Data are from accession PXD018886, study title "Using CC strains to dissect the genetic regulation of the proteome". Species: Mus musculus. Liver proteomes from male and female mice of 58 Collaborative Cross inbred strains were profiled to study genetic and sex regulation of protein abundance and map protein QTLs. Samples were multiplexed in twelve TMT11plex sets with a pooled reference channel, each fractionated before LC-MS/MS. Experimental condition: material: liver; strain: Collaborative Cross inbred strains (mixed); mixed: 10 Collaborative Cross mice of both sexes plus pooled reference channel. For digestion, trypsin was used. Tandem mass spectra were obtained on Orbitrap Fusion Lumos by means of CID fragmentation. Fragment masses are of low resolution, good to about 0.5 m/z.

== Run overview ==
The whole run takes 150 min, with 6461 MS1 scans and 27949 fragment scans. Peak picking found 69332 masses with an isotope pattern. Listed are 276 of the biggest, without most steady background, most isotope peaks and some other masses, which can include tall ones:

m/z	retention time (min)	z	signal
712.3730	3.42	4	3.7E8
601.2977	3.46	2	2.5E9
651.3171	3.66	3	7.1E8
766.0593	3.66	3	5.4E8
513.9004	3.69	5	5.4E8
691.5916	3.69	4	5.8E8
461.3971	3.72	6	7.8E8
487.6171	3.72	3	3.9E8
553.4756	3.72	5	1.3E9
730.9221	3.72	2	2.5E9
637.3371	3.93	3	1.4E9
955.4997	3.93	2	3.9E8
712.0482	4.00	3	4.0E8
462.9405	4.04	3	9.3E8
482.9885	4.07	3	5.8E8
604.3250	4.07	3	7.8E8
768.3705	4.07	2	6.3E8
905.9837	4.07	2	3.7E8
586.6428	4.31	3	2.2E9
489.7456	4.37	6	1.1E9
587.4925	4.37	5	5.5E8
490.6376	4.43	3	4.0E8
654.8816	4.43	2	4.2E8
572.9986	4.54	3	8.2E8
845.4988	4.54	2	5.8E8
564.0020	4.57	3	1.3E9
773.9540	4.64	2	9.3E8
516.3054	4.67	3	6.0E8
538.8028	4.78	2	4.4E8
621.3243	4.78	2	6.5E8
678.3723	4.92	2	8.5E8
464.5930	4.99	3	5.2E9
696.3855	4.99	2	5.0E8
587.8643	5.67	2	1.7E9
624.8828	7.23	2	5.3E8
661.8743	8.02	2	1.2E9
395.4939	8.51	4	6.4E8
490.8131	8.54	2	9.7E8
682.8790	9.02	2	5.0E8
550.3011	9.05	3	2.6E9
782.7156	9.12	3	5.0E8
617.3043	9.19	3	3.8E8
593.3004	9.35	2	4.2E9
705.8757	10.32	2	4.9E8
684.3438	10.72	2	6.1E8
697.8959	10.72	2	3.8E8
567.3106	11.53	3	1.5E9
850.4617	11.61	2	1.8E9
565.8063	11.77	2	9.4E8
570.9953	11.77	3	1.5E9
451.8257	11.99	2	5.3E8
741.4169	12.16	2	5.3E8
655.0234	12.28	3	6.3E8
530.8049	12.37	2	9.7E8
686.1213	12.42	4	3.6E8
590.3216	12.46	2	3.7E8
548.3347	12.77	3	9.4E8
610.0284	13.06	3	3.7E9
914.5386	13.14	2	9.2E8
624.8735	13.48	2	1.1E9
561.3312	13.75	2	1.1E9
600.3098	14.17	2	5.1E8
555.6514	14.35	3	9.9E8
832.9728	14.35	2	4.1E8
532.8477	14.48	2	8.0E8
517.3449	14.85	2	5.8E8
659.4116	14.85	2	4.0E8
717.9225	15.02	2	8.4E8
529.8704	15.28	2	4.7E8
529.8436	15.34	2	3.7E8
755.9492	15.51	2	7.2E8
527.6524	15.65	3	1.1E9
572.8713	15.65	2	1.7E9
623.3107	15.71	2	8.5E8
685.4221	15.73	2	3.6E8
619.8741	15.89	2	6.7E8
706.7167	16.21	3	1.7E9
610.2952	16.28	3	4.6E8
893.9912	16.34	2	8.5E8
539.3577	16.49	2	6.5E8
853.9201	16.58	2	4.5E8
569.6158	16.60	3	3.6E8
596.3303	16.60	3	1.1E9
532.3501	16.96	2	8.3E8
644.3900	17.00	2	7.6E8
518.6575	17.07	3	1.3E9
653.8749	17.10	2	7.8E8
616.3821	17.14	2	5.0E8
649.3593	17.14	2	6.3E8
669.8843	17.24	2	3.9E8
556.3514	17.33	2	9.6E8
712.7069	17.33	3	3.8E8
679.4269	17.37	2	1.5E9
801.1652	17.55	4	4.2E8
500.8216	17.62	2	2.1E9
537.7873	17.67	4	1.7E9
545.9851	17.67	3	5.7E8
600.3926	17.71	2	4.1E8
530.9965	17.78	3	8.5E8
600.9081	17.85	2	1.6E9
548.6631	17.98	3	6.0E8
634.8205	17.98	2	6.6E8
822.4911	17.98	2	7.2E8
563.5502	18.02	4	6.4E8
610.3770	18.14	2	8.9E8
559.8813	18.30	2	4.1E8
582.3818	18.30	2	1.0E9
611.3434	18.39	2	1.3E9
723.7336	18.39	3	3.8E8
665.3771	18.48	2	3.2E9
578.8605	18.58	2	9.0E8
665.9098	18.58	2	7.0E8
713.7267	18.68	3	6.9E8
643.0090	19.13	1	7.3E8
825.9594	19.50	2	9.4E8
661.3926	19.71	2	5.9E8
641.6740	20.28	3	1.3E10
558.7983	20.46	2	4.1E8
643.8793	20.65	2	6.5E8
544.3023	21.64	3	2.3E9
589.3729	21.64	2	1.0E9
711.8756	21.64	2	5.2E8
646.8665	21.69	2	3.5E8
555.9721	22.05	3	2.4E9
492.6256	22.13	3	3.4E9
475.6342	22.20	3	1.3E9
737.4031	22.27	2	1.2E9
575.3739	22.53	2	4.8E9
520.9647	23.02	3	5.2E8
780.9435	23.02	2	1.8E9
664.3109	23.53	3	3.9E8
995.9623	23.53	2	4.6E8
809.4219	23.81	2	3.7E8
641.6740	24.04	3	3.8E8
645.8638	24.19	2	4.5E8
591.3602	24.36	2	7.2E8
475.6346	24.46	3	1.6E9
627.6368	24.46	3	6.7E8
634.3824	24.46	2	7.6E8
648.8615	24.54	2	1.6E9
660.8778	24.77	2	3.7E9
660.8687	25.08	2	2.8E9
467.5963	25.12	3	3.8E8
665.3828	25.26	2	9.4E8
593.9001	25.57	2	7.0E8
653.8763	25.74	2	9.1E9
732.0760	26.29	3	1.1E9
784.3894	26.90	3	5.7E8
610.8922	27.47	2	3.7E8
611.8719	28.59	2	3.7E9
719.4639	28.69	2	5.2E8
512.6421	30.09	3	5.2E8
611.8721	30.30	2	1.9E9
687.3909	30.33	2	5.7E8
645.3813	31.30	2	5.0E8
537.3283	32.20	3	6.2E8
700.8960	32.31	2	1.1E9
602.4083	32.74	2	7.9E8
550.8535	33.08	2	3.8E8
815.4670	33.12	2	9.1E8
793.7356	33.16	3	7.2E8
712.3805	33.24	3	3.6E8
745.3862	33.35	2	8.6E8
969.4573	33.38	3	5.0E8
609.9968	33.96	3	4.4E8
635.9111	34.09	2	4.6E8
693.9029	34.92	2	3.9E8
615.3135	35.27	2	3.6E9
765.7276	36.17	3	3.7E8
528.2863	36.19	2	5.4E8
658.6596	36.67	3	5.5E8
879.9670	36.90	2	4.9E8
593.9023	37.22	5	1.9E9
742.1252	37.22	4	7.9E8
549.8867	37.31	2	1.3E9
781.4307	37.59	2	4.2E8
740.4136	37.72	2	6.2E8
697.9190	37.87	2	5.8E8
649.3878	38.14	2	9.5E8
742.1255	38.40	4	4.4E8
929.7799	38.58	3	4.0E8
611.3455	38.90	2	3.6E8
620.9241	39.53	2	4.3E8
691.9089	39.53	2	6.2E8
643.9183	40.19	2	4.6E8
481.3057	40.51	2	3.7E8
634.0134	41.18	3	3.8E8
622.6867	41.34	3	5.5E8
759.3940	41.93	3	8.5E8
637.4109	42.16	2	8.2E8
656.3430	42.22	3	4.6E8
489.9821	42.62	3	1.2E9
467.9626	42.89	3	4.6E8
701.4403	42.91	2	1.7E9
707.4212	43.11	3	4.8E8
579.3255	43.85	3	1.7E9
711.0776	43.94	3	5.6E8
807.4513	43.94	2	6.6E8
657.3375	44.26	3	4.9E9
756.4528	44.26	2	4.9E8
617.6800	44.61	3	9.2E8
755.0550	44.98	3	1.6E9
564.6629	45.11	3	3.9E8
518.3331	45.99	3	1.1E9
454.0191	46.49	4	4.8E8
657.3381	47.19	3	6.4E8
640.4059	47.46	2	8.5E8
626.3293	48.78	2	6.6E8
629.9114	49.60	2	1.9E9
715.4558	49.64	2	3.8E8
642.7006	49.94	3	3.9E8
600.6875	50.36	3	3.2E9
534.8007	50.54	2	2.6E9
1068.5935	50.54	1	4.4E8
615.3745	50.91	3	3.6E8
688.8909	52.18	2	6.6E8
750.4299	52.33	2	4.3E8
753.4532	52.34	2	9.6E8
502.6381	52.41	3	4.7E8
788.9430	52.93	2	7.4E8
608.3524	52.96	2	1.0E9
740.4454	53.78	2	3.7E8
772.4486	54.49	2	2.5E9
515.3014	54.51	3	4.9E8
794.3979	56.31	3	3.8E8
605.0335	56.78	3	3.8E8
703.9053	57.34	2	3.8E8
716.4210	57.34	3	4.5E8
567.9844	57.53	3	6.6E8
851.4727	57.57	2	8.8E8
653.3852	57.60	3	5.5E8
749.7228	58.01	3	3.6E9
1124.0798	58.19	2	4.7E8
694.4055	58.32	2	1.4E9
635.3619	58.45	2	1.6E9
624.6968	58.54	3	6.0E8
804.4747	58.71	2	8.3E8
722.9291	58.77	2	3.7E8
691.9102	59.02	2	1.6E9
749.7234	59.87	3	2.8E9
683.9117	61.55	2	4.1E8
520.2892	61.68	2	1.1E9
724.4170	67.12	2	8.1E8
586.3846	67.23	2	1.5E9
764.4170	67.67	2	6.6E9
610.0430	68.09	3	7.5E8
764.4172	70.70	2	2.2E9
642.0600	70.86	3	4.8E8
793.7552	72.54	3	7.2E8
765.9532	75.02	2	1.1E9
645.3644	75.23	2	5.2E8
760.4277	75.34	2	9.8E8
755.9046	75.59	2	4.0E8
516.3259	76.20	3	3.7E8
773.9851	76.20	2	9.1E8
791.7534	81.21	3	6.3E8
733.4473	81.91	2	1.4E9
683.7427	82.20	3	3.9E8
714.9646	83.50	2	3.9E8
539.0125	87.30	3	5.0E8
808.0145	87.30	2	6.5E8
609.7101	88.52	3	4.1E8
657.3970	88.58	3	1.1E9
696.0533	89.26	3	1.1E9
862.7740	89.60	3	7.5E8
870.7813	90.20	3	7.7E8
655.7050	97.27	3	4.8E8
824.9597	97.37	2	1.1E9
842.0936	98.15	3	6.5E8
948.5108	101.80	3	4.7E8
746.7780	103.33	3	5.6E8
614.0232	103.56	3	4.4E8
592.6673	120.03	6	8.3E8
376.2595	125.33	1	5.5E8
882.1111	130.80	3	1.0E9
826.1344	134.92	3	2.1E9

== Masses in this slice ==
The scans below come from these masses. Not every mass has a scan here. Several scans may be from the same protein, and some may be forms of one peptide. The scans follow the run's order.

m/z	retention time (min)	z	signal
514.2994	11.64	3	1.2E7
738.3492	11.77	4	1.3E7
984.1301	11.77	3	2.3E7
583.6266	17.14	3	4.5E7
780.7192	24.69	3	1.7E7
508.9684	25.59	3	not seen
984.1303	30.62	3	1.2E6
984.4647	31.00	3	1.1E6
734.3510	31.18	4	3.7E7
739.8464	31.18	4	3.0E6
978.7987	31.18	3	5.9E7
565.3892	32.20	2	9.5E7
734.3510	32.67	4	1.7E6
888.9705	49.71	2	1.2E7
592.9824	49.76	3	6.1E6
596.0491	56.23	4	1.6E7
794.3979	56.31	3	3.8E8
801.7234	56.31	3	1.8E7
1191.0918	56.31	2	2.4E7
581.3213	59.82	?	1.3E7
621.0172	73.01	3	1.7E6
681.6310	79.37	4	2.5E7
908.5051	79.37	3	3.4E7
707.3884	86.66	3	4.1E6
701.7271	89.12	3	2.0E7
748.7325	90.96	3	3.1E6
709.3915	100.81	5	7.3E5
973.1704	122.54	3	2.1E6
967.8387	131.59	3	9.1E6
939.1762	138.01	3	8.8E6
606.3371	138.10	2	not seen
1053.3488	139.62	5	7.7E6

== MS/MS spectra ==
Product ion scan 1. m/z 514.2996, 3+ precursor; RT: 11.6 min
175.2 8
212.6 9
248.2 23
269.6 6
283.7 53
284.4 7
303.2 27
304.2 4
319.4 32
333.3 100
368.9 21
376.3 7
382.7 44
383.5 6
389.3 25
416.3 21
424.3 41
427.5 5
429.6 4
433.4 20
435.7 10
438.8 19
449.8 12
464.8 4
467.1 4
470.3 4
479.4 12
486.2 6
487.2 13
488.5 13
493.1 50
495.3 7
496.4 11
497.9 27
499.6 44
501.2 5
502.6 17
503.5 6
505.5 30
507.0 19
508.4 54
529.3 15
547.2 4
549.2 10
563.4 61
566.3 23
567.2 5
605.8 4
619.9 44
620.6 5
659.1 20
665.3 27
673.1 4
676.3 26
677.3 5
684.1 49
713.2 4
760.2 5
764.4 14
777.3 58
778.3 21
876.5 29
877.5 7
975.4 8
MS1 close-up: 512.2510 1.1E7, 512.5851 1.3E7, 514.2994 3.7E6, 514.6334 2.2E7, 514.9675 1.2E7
Matches:
- (tmt)-GHAAVVTM(ox)LLQR 0.99
Assignments: y(1) (175.2); y(2) (303.2); y(3) (416.3); y(4) (529.3); y(5) (676.3); y(6) (777.3); y(6) 2+ (389.3); y(7) (876.5); y(7) 2+ (438.8); y(8) (975.4); y(8) 2+ (488.5); b(2) (424.3); b(2) 2+ (212.6); b(3) (495.3); b(3) 2+ (248.2); b(4) (566.3); b(4) 2+ (283.7); b(5) (665.3); b(5) 2+ (333.3); b(6) (764.4); b(6) 2+ (382.7); b(7) 2+ (433.4); b(8) 2+ (507.0); b(9) 2+ (563.4); b(10) 2+ (619.9); b(11) 2+ (684.1); y(8)-H2O 2+ (479.4); b(8)-H2O 2+ (497.9); precursor-H2O 3+ (508.4); b(4) 13C (567.2); y(5) 13C (677.3); y(6) 13C (778.3); y(7) 13C (877.5)

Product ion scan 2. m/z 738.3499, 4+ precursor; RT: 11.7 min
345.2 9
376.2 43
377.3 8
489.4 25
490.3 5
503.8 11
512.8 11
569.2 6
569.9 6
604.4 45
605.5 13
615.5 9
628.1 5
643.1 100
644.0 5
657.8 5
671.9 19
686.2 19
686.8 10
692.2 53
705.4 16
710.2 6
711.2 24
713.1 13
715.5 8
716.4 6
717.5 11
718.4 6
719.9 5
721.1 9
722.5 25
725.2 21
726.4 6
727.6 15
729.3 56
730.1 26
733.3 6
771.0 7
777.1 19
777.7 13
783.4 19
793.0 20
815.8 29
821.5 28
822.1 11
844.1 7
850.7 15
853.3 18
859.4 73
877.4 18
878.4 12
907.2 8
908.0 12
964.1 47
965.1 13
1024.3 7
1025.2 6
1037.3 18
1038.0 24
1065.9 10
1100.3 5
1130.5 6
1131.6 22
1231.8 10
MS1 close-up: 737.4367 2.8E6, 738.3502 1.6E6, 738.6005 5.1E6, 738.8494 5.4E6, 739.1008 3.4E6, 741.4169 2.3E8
Matches:
- (tmt)-DGTSHPNMC(cam)LQNDNLM(ox)GSEDLK(tmt) 0.99
Assignments: y(1) (376.2); y(2) (489.4); y(3) (604.4); y(4) (733.3); y(6) (877.4); y(7) (1024.3); y(7) 2+ (512.8); y(8) 2+ (569.2); b(1) (345.2); b(9) 2+ (615.5); b(10) 2+ (671.9); b(12) 2+ (793.0); b(14) 2+ (907.2); b(15) 2+ (964.1); b(17) 2+ (1065.9); b(20) 2+ (1231.8); y(4)-H2O (715.5); b(13) 2+ or y(20) 3+ (850.7); y(1) 13C (377.3); y(2) 13C (490.3); y(3) 13C (605.5); y(6) 13C (878.4)

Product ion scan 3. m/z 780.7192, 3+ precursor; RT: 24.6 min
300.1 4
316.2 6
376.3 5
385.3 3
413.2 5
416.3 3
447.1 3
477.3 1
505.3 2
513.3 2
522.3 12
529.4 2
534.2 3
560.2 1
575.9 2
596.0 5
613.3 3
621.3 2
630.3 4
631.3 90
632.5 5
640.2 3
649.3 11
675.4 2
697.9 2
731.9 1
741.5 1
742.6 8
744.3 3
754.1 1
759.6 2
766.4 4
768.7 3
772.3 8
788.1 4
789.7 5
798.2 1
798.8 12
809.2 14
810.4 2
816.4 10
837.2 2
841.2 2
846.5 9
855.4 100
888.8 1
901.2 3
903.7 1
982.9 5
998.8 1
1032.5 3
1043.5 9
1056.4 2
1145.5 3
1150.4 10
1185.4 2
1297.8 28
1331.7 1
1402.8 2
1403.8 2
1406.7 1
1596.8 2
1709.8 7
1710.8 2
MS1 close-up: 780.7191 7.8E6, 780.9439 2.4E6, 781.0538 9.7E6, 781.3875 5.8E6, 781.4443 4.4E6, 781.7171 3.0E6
Matches:
- (tmt)-SC(cam)GSSTPDEFPSDIPGTK(tmt) 0.99
Assignments: y(1) (376.3); y(4) (631.3); y(4) 2+ (316.2); y(5) (744.3); y(8) (1043.5); y(8) 2+ (522.3); y(9) 2+ (596.0); y(12) 2+ (766.4); b(6) (809.2); b(9) (1150.4); b(10) (1297.8); b(10) 2+ (649.3); b(11) 2+ (697.9); b(13) 2+ (798.8); b(14) (1709.8); b(14) 2+ (855.4); b(17) 2+ (982.9); y(4)-H2O (613.3); b(10)-H2O 2+ (640.2); b(13)-H2O 2+ (789.7); b(14)-H2O 2+ (846.5); y(4) 13C (632.5); b(6) 13C (810.4); b(14) 13C (1710.8)

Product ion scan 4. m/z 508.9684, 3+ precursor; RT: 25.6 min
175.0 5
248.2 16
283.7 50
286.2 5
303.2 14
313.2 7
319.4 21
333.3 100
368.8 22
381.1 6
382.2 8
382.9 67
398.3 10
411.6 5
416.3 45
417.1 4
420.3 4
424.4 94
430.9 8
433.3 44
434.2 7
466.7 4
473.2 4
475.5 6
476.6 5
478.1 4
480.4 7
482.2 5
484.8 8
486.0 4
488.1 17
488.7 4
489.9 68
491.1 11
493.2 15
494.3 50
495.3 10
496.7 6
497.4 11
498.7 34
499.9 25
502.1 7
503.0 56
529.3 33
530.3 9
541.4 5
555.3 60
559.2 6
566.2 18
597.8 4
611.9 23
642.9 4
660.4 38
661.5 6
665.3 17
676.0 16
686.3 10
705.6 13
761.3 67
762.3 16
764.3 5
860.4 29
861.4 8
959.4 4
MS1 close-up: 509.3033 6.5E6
Against scan 1, the neutral mass is about 15.99 Da lighter. The peaks in common include scan 1's b(5) 2+, b(6), b(6) 2+, b(7) 2+, y(1), y(2), y(3) and y(4). Moved by the same mass, divided by the ion's charge: scan 1's b(8) 2+ to 498.7, b(9) 2+ to 555.3, b(10) 2+ to 611.9, b(11) 2+ to 676.0, y(5) to 660.4.
Matches:
- (tmt)-GHAAVVTMLLQR 0.99
Assignments: y(1) (175.0); y(2) (303.2); y(3) (416.3); y(4) (529.3); y(5) (660.4); y(6) (761.3); y(7) (860.4); y(7) 2+ (430.9); y(8) (959.4); y(8) 2+ (480.4); b(3) 2+ (248.2); b(4) (566.2); b(4) 2+ (283.7); b(5) (665.3); b(5) 2+ (333.3); b(6) (764.3); b(6) 2+ (382.9); b(7) 2+ (433.3); b(8) 2+ (498.7); b(9) 2+ (555.3); b(10) 2+ (611.9); b(11) 2+ (676.0); y(2)-NH3 (286.2); y(3)-H2O (398.3); b(8)-H2O 2+ (489.9); b(2) or b(7)-H2O 2+ (424.4); precursor-H2O 3+ (503.0); y(3) 13C (417.1); y(4) 13C (530.3); y(5) 13C (661.5); y(6) 13C (762.3); y(7) 13C (861.4)

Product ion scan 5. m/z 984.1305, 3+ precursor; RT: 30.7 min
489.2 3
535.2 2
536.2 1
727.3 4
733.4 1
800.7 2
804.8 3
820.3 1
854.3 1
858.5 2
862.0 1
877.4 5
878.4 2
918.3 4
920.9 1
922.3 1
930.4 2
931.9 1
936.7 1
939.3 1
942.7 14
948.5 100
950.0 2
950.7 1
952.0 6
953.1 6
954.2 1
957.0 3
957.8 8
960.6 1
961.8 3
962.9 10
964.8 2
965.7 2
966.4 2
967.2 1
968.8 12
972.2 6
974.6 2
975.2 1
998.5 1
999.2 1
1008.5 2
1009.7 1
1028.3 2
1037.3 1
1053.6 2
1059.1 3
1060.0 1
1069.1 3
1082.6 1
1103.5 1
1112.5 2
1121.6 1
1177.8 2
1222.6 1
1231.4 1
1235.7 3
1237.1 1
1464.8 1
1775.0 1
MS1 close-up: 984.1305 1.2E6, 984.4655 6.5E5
Matches:
- (tmt)-DGTSHPNM(ox)C(cam)LQNDNLMGSEDLK(tmt) 0.90
Assignments: y(2) (489.2); y(6) (877.4); y(7) (1008.5); y(9) (1235.7); y(17) 2+ (1112.5); b(5) (727.3); b(13) 2+ (858.5); b(15) 2+ (972.2); b(15)-H2O 2+ (962.9); y(6) 13C (878.4); y(7) 13C (1009.7)

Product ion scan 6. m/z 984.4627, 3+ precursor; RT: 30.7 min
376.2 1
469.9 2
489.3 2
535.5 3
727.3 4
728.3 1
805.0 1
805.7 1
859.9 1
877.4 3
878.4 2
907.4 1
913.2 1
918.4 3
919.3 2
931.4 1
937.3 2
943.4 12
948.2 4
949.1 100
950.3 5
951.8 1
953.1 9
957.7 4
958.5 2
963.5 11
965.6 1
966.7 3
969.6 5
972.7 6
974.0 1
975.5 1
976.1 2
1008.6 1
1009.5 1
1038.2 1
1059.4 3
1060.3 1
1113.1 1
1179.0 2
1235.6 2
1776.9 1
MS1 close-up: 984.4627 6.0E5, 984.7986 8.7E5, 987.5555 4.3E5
Matches:
- (tmt)-DGTSHPNMC(cam)LQNDNLM(ox)GSEDLK(tmt) selected as M+1 0.50
Assignments: y(6) (877.4); b(5) (727.3); b(8) 2+ (535.5); b(15) 2+ (963.5); b(5) 13C (728.3); y(6) 13C (878.4)

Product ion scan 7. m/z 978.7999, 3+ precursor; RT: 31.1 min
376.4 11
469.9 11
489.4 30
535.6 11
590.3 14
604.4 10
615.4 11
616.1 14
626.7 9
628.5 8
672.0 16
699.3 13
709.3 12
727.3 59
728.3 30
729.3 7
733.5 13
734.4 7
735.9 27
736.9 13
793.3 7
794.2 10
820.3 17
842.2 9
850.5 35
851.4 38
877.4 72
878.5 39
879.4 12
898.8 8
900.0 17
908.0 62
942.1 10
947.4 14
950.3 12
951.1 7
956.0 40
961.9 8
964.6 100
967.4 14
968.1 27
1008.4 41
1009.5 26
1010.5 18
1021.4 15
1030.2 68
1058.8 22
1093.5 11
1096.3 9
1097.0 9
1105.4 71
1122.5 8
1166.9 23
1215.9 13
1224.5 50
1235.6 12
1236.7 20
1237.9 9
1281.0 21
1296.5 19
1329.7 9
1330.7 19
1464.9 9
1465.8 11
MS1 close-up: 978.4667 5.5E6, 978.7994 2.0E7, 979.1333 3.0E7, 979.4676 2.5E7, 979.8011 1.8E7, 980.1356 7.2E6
Compared with scan 5, the neutral mass is about 15.99 Da lighter. The peaks in common include that scan's b(5), y(2), y(6), y(7) and y(9). Moved by the same mass, divided by the ion's charge: scan 5's b(13) 2+ to 850.5.
Matches:
- (tmt)-DGTSHPNMC(cam)LQNDNLMGSEDLK(tmt) 0.99
Assignments: y(1) (376.4); y(2) (489.4); y(3) (604.4); y(5) (820.3); y(6) (877.4); y(7) (1008.4); y(9) (1235.6); b(4) (590.3); b(5) (727.3); b(7) 2+ (469.9); b(9) 2+ (615.4); b(10) 2+ (672.0); b(11) 2+ (735.9); b(12) 2+ (793.3); b(13) 2+ (850.5); b(5)-H2O (709.3); a(5) (699.3); b(5) 13C (728.3); y(6) 13C (878.5); y(7) 13C (1009.5)

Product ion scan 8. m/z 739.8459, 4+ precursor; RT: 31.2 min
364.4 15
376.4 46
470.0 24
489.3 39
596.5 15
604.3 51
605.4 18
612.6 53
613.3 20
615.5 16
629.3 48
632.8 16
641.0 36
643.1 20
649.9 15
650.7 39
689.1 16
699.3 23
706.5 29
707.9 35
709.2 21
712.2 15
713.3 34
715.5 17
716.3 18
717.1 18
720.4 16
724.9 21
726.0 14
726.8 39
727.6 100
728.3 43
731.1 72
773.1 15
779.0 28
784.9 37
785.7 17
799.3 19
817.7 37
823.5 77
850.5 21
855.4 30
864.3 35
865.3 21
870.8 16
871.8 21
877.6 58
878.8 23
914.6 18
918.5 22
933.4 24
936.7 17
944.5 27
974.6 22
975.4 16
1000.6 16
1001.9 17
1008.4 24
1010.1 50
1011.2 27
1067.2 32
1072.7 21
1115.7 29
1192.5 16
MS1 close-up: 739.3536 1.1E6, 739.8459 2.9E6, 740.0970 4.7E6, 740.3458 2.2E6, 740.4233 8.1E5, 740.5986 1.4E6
Matches: unknown

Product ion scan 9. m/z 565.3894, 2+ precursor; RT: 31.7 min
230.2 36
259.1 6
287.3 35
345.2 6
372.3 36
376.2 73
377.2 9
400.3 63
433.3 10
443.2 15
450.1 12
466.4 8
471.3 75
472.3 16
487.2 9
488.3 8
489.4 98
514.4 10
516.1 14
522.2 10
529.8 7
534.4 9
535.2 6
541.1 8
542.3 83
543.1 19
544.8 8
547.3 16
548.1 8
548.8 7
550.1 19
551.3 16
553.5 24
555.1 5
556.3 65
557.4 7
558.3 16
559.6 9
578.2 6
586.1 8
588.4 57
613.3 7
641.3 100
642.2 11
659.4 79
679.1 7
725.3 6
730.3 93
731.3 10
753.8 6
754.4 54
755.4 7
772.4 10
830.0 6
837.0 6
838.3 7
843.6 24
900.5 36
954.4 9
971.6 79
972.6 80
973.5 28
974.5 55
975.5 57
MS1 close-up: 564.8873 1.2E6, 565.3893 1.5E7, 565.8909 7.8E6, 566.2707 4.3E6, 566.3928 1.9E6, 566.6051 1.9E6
Matches:
- (tmt)-GLAAVLK(tmt) 0.99
Assignments: y(1) (376.2); y(2) (489.4); y(3) (588.4); y(4) (659.4); y(5) (730.3); y(6) (843.6); b(1) (287.3); b(2) (400.3); b(3) (471.3); b(4) (542.3); b(5) (641.3); b(6) (754.4); a(1) (259.1); a(2) (372.3); a(3) (443.2); a(5) (613.3); precursor-H2O 2+ (556.3); y(1) 13C (377.2); b(4) 13C (543.1); b(5) 13C (642.2); y(5) 13C (731.3); b(6) 13C (755.4)

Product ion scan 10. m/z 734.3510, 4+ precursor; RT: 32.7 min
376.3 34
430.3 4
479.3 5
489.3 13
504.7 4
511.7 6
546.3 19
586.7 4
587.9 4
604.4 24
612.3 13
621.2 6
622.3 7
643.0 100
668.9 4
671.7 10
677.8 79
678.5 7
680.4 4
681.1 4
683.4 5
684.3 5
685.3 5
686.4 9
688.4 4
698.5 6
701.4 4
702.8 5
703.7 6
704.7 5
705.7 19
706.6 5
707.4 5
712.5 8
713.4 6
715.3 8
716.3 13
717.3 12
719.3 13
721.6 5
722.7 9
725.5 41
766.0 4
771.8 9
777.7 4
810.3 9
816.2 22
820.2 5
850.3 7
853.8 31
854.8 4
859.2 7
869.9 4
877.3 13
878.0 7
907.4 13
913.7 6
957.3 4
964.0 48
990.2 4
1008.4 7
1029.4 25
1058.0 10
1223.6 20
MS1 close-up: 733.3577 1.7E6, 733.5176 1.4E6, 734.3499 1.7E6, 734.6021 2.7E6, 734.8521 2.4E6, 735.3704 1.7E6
Same neutral mass as scan 7, in a different charge state, but 2 min later. Recurring here: that scan's b(10) 2+, b(13) 2+, y(1), y(2), y(3), y(6) and y(7).
Matches:
- (tmt)-DGTSHPNMC(cam)LQNDNLMGSEDLK(tmt) 0.90
Assignments: y(1) (376.3); y(2) (489.3); y(3) (604.4); y(6) (877.3); y(7) (1008.4); y(13) 2+ (853.8); b(10) 2+ (671.7); b(13) 2+ (850.3); b(14) 2+ (907.4); b(15) 2+ (964.0); b(16) 2+ (1029.4); b(17) 2+ (1058.0); b(20) 2+ (1223.6); y(4)-NH3 (716.3)

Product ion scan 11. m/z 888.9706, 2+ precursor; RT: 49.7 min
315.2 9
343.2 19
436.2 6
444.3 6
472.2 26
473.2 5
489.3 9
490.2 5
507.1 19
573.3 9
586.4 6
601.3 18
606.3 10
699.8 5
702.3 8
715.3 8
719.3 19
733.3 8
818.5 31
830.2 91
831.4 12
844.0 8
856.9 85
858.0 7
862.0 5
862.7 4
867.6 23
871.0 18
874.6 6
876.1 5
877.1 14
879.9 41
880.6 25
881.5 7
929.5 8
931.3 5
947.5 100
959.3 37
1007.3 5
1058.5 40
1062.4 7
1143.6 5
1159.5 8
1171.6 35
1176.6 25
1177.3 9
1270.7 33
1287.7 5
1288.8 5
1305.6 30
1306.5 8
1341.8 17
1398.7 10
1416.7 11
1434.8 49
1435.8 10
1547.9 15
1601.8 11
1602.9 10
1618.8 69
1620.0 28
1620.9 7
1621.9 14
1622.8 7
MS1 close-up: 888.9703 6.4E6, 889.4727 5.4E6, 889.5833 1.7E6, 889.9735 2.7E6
Matches:
- (tmt)-IEENDEVLVAGFGR 0.99
Assignments: y(4) (436.2); y(5) (507.1); y(6) (606.3); y(7) (719.3); y(8) (818.5); y(9) (947.5); y(10) (1062.4); y(11) (1176.6); y(12) (1305.6); y(13) (1434.8); b(1) (343.2); b(2) (472.2); b(3) (601.3); b(4) (715.3); b(5) (830.2); b(6) (959.3); b(7) (1058.5); b(8) (1171.6); b(9) (1270.7); b(10) (1341.8); b(11) (1398.7); y(5)-H2O (489.3); y(7)-NH3 (702.3); y(9)-H2O (929.5); y(11)-NH3 (1159.5); y(12)-H2O (1287.7); y(13)-H2O (1416.7); a(1) (315.2); a(2) (444.3); a(3) (573.3); a(6) (931.3); a(8) (1143.6); precursor-H2O 2+ (879.9); b(2) 13C (473.2); b(5) 13C (831.4); y(12)-H2O 13C (1288.8); y(12) 13C (1306.5); y(13) 13C (1435.8)

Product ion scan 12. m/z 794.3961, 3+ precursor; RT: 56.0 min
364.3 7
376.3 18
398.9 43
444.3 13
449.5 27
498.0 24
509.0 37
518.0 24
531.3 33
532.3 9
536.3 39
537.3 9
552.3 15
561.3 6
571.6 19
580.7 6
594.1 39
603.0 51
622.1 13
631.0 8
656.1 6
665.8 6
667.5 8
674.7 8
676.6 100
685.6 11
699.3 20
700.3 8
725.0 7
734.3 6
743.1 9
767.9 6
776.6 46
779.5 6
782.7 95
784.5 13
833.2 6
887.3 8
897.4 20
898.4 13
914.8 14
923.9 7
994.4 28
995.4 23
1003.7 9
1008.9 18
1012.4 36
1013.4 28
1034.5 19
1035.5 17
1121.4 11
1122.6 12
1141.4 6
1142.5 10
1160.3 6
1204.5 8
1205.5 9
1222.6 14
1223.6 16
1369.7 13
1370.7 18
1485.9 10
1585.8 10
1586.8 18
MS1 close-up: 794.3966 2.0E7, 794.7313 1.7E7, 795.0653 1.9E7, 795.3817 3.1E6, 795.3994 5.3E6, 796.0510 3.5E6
Matches:
- (tmt)-TLSPGDSFSTFDTPYC(cam)K(tmt) 0.99
Assignments: y(1) (376.3); y(2) (536.3); y(3) (699.3); y(4) 2+ (398.9); y(5) (897.4); y(6) (1012.4); y(7) 2+ (580.7); y(8) 2+ (631.0); y(9) 2+ (674.7); b(2) (444.3); b(3) (531.3); b(7) (887.3); b(8) (1034.5); b(8) 2+ (518.0); b(9) (1121.4); b(9) 2+ (561.3); b(10) (1222.6); b(11) (1369.7); b(11) 2+ (685.6); b(12) 2+ (743.1); b(13) (1585.8); b(15) 2+ (923.9); b(16) 2+ (1003.7); y(4)-NH3 (779.5); y(7)-H2O (1141.4); y(7)-NH3 (1142.5); b(8)-H2O 2+ (509.0); b(9)-H2O 2+ (552.3); b(10)-H2O 2+ (603.0); b(11)-H2O 2+ (676.6); b(13)-H2O 2+ (784.5); y(6)-H2O or b(16)-H2O 2+ (994.4); b(3) 13C (532.3); y(2) 13C (537.3); y(3) 13C (700.3); y(5) 13C (898.4); y(6) 13C (1013.4)

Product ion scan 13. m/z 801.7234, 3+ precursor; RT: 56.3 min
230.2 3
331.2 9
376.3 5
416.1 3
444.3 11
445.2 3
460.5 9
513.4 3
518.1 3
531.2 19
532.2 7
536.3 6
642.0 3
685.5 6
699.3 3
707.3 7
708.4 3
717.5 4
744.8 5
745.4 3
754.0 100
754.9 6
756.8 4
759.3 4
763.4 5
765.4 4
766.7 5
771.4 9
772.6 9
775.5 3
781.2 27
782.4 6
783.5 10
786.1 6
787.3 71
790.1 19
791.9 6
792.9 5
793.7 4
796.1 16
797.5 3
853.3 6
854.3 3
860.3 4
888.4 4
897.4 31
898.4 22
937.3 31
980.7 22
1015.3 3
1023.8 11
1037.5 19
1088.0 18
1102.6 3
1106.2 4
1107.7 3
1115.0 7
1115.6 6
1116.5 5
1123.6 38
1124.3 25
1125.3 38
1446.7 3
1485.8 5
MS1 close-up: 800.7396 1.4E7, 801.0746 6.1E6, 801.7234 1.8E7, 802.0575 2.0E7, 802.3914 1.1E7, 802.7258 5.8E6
Against scan 12, the neutral mass is about 21.98 Da heavier. Recurring here: scan 12's b(2), b(3), y(1), y(2), y(3) and y(5). Moved by the same mass, divided by the ion's charge: scan 12's b(12) 2+ to 754.0, y(8) 2+ to 642.0.
Matches:
- (tmt)-TLSPGDSFSTFDTPYC(cam)K(tmt) and a sodium ion in place of a proton (+21.982 Da), position not fixed by the fragments 0.90
Assignments: y(1) (376.3); y(2) (536.3); y(3) (699.3); y(5) (897.4); y(8) 2+ (642.0); y(13) 2+ (888.4); y(14) 2+ (937.3); y(15) 2+ (980.7); y(16) 2+ (1037.5); b(1) (331.2); b(2) (444.3); b(3) (531.2); b(12) 2+ (754.0); b(12)-H2O 2+ (744.8); b(2) 13C (445.2); b(3) 13C (532.2); y(5) 13C (898.4)

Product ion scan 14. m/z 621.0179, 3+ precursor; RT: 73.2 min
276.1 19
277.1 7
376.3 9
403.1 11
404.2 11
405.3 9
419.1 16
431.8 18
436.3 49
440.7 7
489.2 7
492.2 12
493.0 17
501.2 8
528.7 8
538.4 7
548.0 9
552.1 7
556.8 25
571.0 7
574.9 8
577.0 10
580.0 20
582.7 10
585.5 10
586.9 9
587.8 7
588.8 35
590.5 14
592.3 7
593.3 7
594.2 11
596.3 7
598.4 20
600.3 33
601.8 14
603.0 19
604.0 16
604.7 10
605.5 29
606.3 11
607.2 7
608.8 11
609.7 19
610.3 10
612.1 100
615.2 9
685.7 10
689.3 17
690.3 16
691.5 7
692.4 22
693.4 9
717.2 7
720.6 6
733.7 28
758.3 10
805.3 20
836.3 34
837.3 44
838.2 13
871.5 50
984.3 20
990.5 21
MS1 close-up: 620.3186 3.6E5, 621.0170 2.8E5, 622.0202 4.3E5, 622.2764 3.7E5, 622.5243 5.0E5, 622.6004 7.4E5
Matches:
- (tmt)-LSYVLGQPGLSLNDR 0.99
Assignments: y(6) (717.2); y(8) (871.5); y(8) 2+ (436.3); y(10) 2+ (528.7); y(11) 2+ (585.5); b(4) (692.4); b(5) (805.3); b(7) (990.5); precursor-H2O 3+ (615.2); b(4) 13C (693.4)

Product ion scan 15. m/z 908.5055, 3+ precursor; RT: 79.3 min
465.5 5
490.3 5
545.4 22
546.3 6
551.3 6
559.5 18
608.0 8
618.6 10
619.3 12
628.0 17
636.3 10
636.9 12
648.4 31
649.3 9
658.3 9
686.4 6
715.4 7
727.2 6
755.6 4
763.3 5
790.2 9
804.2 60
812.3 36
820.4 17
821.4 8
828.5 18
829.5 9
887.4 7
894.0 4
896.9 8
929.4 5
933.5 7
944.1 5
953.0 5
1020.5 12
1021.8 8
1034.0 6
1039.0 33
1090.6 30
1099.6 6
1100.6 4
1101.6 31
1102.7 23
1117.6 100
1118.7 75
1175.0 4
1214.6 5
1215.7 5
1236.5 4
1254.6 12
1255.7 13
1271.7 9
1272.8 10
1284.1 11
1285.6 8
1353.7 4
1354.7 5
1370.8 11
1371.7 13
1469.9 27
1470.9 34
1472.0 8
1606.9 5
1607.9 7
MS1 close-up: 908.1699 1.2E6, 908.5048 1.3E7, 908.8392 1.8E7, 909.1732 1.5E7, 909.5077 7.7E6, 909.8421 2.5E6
Matches:
- (tmt)-TVDLGLTGDLGVVHPSLGDSANK(tmt) 0.99
Assignments: y(2) (490.3); y(4) (648.4); y(5) (763.3); y(6) (820.4); y(7) (933.5); y(8) (1020.5); y(9) (1117.6); y(9) 2+ (559.5); y(10) (1254.6); y(11) (1353.7); y(13) 2+ (755.6); y(14) 2+ (812.3); b(3) (545.4); b(4) (658.3); b(5) (715.4); b(6) (828.5); b(7) (929.4); b(9) (1101.6); b(10) (1214.6); b(11) (1271.7); b(11) 2+ (636.3); b(12) (1370.8); b(13) (1469.9); b(14) (1606.9); b(14) 2+ (804.2); b(17) 2+ (953.0); b(19) 2+ (1039.0); y(9)-H2O (1099.6); b(3) 13C (546.3); y(4) 13C (649.3); y(6) 13C (821.4); b(6) 13C (829.5); b(9) 13C (1102.7); y(9) 13C (1118.7); b(10) 13C (1215.7)

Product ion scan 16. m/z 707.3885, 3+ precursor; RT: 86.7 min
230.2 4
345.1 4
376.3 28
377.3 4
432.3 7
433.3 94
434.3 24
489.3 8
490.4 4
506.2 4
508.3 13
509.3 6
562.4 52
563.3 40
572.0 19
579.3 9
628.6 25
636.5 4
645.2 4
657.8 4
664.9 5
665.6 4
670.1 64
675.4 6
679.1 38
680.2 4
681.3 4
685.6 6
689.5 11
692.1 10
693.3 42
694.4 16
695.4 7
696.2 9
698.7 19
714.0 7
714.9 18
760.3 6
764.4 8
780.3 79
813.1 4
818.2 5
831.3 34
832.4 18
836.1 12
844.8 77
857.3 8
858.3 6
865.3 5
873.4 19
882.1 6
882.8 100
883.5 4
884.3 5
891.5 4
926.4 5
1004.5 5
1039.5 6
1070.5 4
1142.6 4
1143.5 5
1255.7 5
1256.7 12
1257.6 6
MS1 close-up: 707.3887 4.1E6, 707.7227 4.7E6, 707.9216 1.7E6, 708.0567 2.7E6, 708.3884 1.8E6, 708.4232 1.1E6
Matches:
- (tmt)-QC(cam)ELAPTLLTAMEGK(tmt) 0.99
Assignments: y(1) (376.3); y(2) (433.3); y(3) (562.4); y(4) (693.3); y(5) (764.4); y(6) (865.3); y(14) 2+ (882.1); b(4) (760.3); b(5) (831.3); b(8) (1142.6); b(8) 2+ (572.0); b(9) (1255.7); b(9) 2+ (628.6); b(10) 2+ (679.1); b(12) 2+ (780.3); b(13) 2+ (844.8); y(4)-H2O (675.4); b(10)-H2O 2+ (670.1); y(1) 13C (377.3); y(2) 13C (434.3); y(4) 13C (694.4); b(5) 13C (832.4)

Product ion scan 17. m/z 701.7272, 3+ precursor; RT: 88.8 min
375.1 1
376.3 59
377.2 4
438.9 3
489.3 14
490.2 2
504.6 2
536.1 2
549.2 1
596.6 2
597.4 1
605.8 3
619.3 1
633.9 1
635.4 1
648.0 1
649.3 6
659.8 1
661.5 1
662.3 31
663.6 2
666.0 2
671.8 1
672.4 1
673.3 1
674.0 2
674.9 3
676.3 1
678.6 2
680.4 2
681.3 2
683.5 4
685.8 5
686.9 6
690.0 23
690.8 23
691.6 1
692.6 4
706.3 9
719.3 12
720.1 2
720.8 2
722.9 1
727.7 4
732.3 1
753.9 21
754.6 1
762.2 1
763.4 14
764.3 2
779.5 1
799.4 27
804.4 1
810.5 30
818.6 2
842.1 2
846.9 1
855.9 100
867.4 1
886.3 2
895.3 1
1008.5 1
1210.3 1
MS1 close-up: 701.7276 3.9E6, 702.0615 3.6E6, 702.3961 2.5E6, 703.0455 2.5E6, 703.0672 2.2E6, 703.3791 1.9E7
Matches: none found

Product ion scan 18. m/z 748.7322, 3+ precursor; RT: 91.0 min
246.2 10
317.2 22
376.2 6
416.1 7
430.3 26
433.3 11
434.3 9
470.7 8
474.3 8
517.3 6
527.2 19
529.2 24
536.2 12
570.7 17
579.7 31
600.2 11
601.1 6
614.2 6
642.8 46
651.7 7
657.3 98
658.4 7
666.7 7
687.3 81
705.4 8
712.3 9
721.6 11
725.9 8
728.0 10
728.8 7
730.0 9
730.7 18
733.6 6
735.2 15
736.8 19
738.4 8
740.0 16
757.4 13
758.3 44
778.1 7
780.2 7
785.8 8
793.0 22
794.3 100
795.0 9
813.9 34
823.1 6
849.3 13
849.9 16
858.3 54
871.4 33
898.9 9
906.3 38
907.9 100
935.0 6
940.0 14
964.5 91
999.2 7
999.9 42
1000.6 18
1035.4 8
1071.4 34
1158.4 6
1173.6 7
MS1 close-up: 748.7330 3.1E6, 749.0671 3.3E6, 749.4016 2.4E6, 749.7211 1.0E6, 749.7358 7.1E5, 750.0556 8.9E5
Matches:
- (tmt)-EDPWNSISSGALTGAVLAAR 0.99
Assignments: y(2) (246.2); y(3) (317.2); y(4) (430.3); y(5) (529.2); y(6) (600.2); y(7) (657.3); y(8) (758.3); y(13) (1173.6); b(2) (474.3); b(4) (757.4); b(7) (1071.4); b(8) (1158.4); b(10) 2+ (651.7); b(13) 2+ (794.3); b(14) 2+ (823.1); b(15) 2+ (858.3); b(16) 2+ (907.9); b(17) 2+ (964.5); b(18) 2+ (999.9); b(19) 2+ (1035.4); b(10)-H2O 2+ (642.8); b(14)-H2O 2+ (813.9); b(15)-H2O 2+ (849.3); b(16)-H2O 2+ (898.9); y(15) 2+ or b(11) 2+ (687.3); y(9) or b(5) (871.4); y(6) 13C (601.1); y(7) 13C (658.4)

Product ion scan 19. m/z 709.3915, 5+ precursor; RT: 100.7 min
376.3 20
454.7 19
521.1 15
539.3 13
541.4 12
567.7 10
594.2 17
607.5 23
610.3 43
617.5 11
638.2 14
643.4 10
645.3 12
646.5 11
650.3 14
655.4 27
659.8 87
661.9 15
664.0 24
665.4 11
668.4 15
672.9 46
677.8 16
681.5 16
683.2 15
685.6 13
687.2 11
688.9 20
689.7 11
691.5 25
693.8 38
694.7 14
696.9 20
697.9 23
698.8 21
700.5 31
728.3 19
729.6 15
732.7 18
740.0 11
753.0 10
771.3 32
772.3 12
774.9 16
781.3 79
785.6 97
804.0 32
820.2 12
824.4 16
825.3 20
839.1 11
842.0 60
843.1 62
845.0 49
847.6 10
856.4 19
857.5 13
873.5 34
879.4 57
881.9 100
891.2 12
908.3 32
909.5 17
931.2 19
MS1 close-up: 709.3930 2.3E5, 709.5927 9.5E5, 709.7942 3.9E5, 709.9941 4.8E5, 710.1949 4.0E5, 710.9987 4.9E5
Matches:
- (tmt)-WILEHPESAYNLVNSPHLK(tmt)PAWVLDR 0.99
Assignments: y(7) (856.4); y(13) 2+ (881.9); y(14) 2+ (931.2); y(19) 3+ (804.0); y(21) 3+ (879.4); b(4) (771.3); b(5) (908.3); b(11) 2+ (785.6); b(12) 2+ (842.0); b(4) 13C (772.3); y(7) 13C (857.5); b(5) 13C (909.5)

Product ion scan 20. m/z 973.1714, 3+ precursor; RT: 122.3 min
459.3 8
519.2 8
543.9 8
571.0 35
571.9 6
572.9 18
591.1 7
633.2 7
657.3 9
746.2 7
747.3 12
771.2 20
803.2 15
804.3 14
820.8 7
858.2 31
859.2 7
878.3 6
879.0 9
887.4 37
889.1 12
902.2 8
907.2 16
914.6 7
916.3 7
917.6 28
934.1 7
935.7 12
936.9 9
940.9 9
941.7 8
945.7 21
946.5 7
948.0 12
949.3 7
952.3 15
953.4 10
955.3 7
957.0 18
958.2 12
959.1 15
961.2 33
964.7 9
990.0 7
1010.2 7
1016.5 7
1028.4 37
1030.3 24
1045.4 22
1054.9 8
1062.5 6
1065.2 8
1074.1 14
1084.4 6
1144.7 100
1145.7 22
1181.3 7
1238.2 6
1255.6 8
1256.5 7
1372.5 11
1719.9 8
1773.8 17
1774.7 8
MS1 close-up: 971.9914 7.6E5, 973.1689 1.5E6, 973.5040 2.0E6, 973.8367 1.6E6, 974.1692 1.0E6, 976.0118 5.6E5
Matches:
- (tmt)-SLGLFGIQVPEEYGGLGLSNTM(ox)YAR 0.99
Assignments: y(5) (657.3); y(6) (771.2); y(7) (858.2); y(9) (1028.4); y(10) 2+ (571.0); y(12) (1255.6); y(16) (1773.8); y(16) 2+ (887.4); b(5) (747.3); b(7) (917.6); b(8) (1045.4); b(9) (1144.7); b(9) 2+ (572.9); b(14) (1719.9); b(15) 2+ (889.1); b(16) 2+ (945.7); b(18) 2+ (1030.3); b(19) 2+ (1074.1); b(24) 2+ (1372.5); y(16)-H2O 2+ (878.3); b(19)-H2O 2+ (1065.2); y(7) 13C (859.2); b(9) 13C (1145.7); y(12) 13C (1256.5); y(16) 13C (1774.7)

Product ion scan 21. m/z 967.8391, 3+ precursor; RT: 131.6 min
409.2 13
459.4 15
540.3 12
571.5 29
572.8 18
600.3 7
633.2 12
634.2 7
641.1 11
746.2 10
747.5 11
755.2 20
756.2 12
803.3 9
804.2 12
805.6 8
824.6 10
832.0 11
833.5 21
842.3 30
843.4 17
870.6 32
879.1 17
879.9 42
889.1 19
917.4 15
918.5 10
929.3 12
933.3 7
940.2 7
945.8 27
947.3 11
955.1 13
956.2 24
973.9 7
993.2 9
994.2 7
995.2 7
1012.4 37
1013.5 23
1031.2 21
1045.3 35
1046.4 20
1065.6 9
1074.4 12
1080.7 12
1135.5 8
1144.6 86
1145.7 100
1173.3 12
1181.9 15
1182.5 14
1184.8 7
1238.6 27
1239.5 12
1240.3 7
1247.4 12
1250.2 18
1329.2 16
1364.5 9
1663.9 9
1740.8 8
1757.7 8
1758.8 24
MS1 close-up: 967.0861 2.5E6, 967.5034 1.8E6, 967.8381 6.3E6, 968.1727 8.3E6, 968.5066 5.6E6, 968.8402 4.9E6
Relative to scan 20, this peptide measures about 16.00 Da lighter. The peaks in common include that scan's b(5), b(7), b(8), b(9), b(9) 2+, b(15) 2+, b(16) 2+ and b(19) 2+. Moved by the same mass, divided by the ion's charge: scan 20's b(24) 2+ to 1364.5, y(5) to 641.1, y(6) to 755.2, y(7) to 842.3, y(9) to 1012.4.
Matches:
- (tmt)-SLGLFGIQVPEEYGGLGLSNTMYAR 0.99
Assignments: y(3) (409.2); y(4) (540.3); y(5) (641.1); y(6) (755.2); y(7) (842.3); y(9) (1012.4); y(11) (1182.5); y(16) (1757.7); y(17) 2+ (929.3); y(18) 2+ (993.2); b(4) (600.3); b(5) (747.5); b(6) (804.2); b(7) (917.4); b(8) (1045.3); b(9) (1144.6); b(9) 2+ (572.8); b(13) 2+ (832.0); b(15) 2+ (889.1); b(16) 2+ (945.8); b(17) 2+ (973.9); b(19) 2+ (1074.4); b(21) 2+ (1181.9); b(22) 2+ (1247.4); b(24) 2+ (1364.5); y(16)-NH3 (1740.8); y(16)-H2O 2+ (870.6); b(15)-H2O (1758.8); y(6) 13C (756.2); y(7) 13C (843.4); b(7) 13C (918.5); y(9) 13C (1013.5); b(8) 13C (1046.4)

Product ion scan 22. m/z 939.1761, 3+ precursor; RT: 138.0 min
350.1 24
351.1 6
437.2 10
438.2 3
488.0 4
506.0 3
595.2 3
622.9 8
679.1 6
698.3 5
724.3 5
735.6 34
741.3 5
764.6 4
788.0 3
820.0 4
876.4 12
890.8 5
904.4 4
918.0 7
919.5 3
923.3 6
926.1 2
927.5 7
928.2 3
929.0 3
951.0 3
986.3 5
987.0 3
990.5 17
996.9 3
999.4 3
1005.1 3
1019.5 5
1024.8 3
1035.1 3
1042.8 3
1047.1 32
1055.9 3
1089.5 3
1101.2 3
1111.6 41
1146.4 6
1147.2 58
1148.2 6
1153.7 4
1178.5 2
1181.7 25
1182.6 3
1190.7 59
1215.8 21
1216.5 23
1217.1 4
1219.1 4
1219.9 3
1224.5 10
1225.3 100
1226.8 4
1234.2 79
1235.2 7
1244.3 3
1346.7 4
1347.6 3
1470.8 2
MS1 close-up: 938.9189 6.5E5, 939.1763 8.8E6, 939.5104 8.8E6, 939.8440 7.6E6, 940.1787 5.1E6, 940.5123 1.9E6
Matches:
- (tmt)-EHILPSLSHLLPALDLLEASSPM(ox)S 0.99
Assignments: y(3) (350.1); y(4) (437.2); y(6) (595.2); y(7) (724.3); y(11) (1178.5); y(13) (1346.7); b(7) (1019.5); b(11) 2+ (735.6); b(14) 2+ (876.4); b(17) 2+ (1047.1); b(18) 2+ (1111.6); b(21) 2+ (1234.2); b(21)-H2O 2+ (1224.5); a(9) (1215.8); b(16) 2+ or y(19)-H2O 2+ (990.5); b(20)-H2O 2+ or b(20)-NH3 2+ (1181.7); y(3) 13C (351.1); y(4) 13C (438.2); y(13) 13C (1347.6)

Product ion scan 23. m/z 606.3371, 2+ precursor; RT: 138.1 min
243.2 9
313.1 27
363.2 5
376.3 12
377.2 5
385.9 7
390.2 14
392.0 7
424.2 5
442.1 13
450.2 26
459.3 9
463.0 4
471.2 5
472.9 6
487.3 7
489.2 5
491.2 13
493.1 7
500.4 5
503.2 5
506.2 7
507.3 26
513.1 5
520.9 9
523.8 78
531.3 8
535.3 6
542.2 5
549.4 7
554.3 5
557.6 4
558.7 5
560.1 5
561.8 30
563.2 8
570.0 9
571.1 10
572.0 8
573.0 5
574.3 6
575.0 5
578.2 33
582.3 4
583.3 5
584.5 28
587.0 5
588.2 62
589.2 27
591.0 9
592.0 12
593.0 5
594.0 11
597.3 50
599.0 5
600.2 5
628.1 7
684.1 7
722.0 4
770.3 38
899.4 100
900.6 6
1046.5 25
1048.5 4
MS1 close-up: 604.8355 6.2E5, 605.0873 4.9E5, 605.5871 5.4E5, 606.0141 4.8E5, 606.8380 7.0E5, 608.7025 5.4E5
Matches:
- (tmt)-IQLWEFF 0.98
Assignments: y(2) (313.1); y(3) (442.1); b(2) (471.2); b(3) (584.5); b(4) (770.3); b(5) (899.4); b(6) (1046.5); y(3)-H2O (424.2); precursor-H2O 2+ (597.3); b(5) 13C (900.6)

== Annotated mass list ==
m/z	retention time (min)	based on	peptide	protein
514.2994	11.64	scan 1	(tmt)-GHAAVVTM(ox)LLQR	Aspg
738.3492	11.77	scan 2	(tmt)-DGTSHPNMC(cam)LQNDNLM(ox)GSEDLK(tmt)	Ces2e
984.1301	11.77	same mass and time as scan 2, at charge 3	(tmt)-DGTSHPNMC(cam)LQNDNLM(ox)GSEDLK(tmt)	Ces2e
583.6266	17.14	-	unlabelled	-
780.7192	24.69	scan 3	(tmt)-SC(cam)GSSTPDEFPSDIPGTK(tmt)	Eif2s3y
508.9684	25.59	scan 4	(tmt)-GHAAVVTMLLQR	Aspg
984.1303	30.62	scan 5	(tmt)-DGTSHPNM(ox)C(cam)LQNDNLMGSEDLK(tmt)	Ces2e
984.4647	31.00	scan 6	(tmt)-DGTSHPNMC(cam)LQNDNLM(ox)GSEDLK(tmt) selected as M+1 (only a guess)	Ces2e, if the peptide is right
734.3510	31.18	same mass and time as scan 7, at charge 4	(tmt)-DGTSHPNMC(cam)LQNDNLMGSEDLK(tmt)	Ces2e
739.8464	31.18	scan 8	unlabelled	-
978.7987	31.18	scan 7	(tmt)-DGTSHPNMC(cam)LQNDNLMGSEDLK(tmt)	Ces2e
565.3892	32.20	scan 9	(tmt)-GLAAVLK(tmt)	Aspg
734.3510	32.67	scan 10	(tmt)-DGTSHPNMC(cam)LQNDNLMGSEDLK(tmt)	Ces2e
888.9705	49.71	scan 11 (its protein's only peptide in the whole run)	(tmt)-IEENDEVLVAGFGR	Rps23 (rests on one peptide)
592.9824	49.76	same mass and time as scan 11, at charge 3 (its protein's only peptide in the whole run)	(tmt)-IEENDEVLVAGFGR	Rps23 (rests on one peptide)
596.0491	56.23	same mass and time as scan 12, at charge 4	(tmt)-TLSPGDSFSTFDTPYC(cam)K(tmt)	Nit2
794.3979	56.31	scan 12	(tmt)-TLSPGDSFSTFDTPYC(cam)K(tmt)	Nit2
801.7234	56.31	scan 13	(tmt)-TLSPGDSFSTFDTPYC(cam)K(tmt) with a sodium ion in place of a proton (+21.982 Da); the site is not settled	Nit2
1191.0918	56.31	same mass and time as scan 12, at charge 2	(tmt)-TLSPGDSFSTFDTPYC(cam)K(tmt)	Nit2
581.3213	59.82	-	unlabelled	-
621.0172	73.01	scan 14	(tmt)-LSYVLGQPGLSLNDR	Aspg
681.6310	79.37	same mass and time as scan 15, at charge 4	(tmt)-TVDLGLTGDLGVVHPSLGDSANK(tmt)	Acad9
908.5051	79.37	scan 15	(tmt)-TVDLGLTGDLGVVHPSLGDSANK(tmt)	Acad9
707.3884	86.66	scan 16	(tmt)-QC(cam)ELAPTLLTAMEGK(tmt)	Ecpas
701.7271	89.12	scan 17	unlabelled	-
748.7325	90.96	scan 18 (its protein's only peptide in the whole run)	(tmt)-EDPWNSISSGALTGAVLAAR	Timm17b (rests on one peptide)
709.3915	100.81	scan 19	(tmt)-WILEHPESAYNLVNSPHLK(tmt)PAWVLDR	Agl
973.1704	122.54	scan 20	(tmt)-SLGLFGIQVPEEYGGLGLSNTM(ox)YAR	Acad9
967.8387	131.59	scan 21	(tmt)-SLGLFGIQVPEEYGGLGLSNTMYAR	Acad9
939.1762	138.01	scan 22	(tmt)-EHILPSLSHLLPALDLLEASSPM(ox)S	Hdhd3
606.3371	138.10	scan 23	(tmt)-IQLWEFF	Agl
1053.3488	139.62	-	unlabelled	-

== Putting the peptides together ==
- Scans 1, 4, 9 and 14: 3 peptides of 60 kDa lysophospholipase (Aspg, A0JNU3). These scans cover residues 34-40, 334-348 and 442-453 of its 564 residues.
- Scans 15, 20 and 21: 2 peptides of Complex I assembly factor ACAD9, mitochondrial (Acad9, Q8JZN5). These scans cover residues 107-131 and 482-504 of its 625 residues.
- Scans 19 and 23: 2 peptides of Glycogen debranching enzyme (Agl, F8VPN4). These scans cover residues 227-252 and 296-302 of its 1532 residues.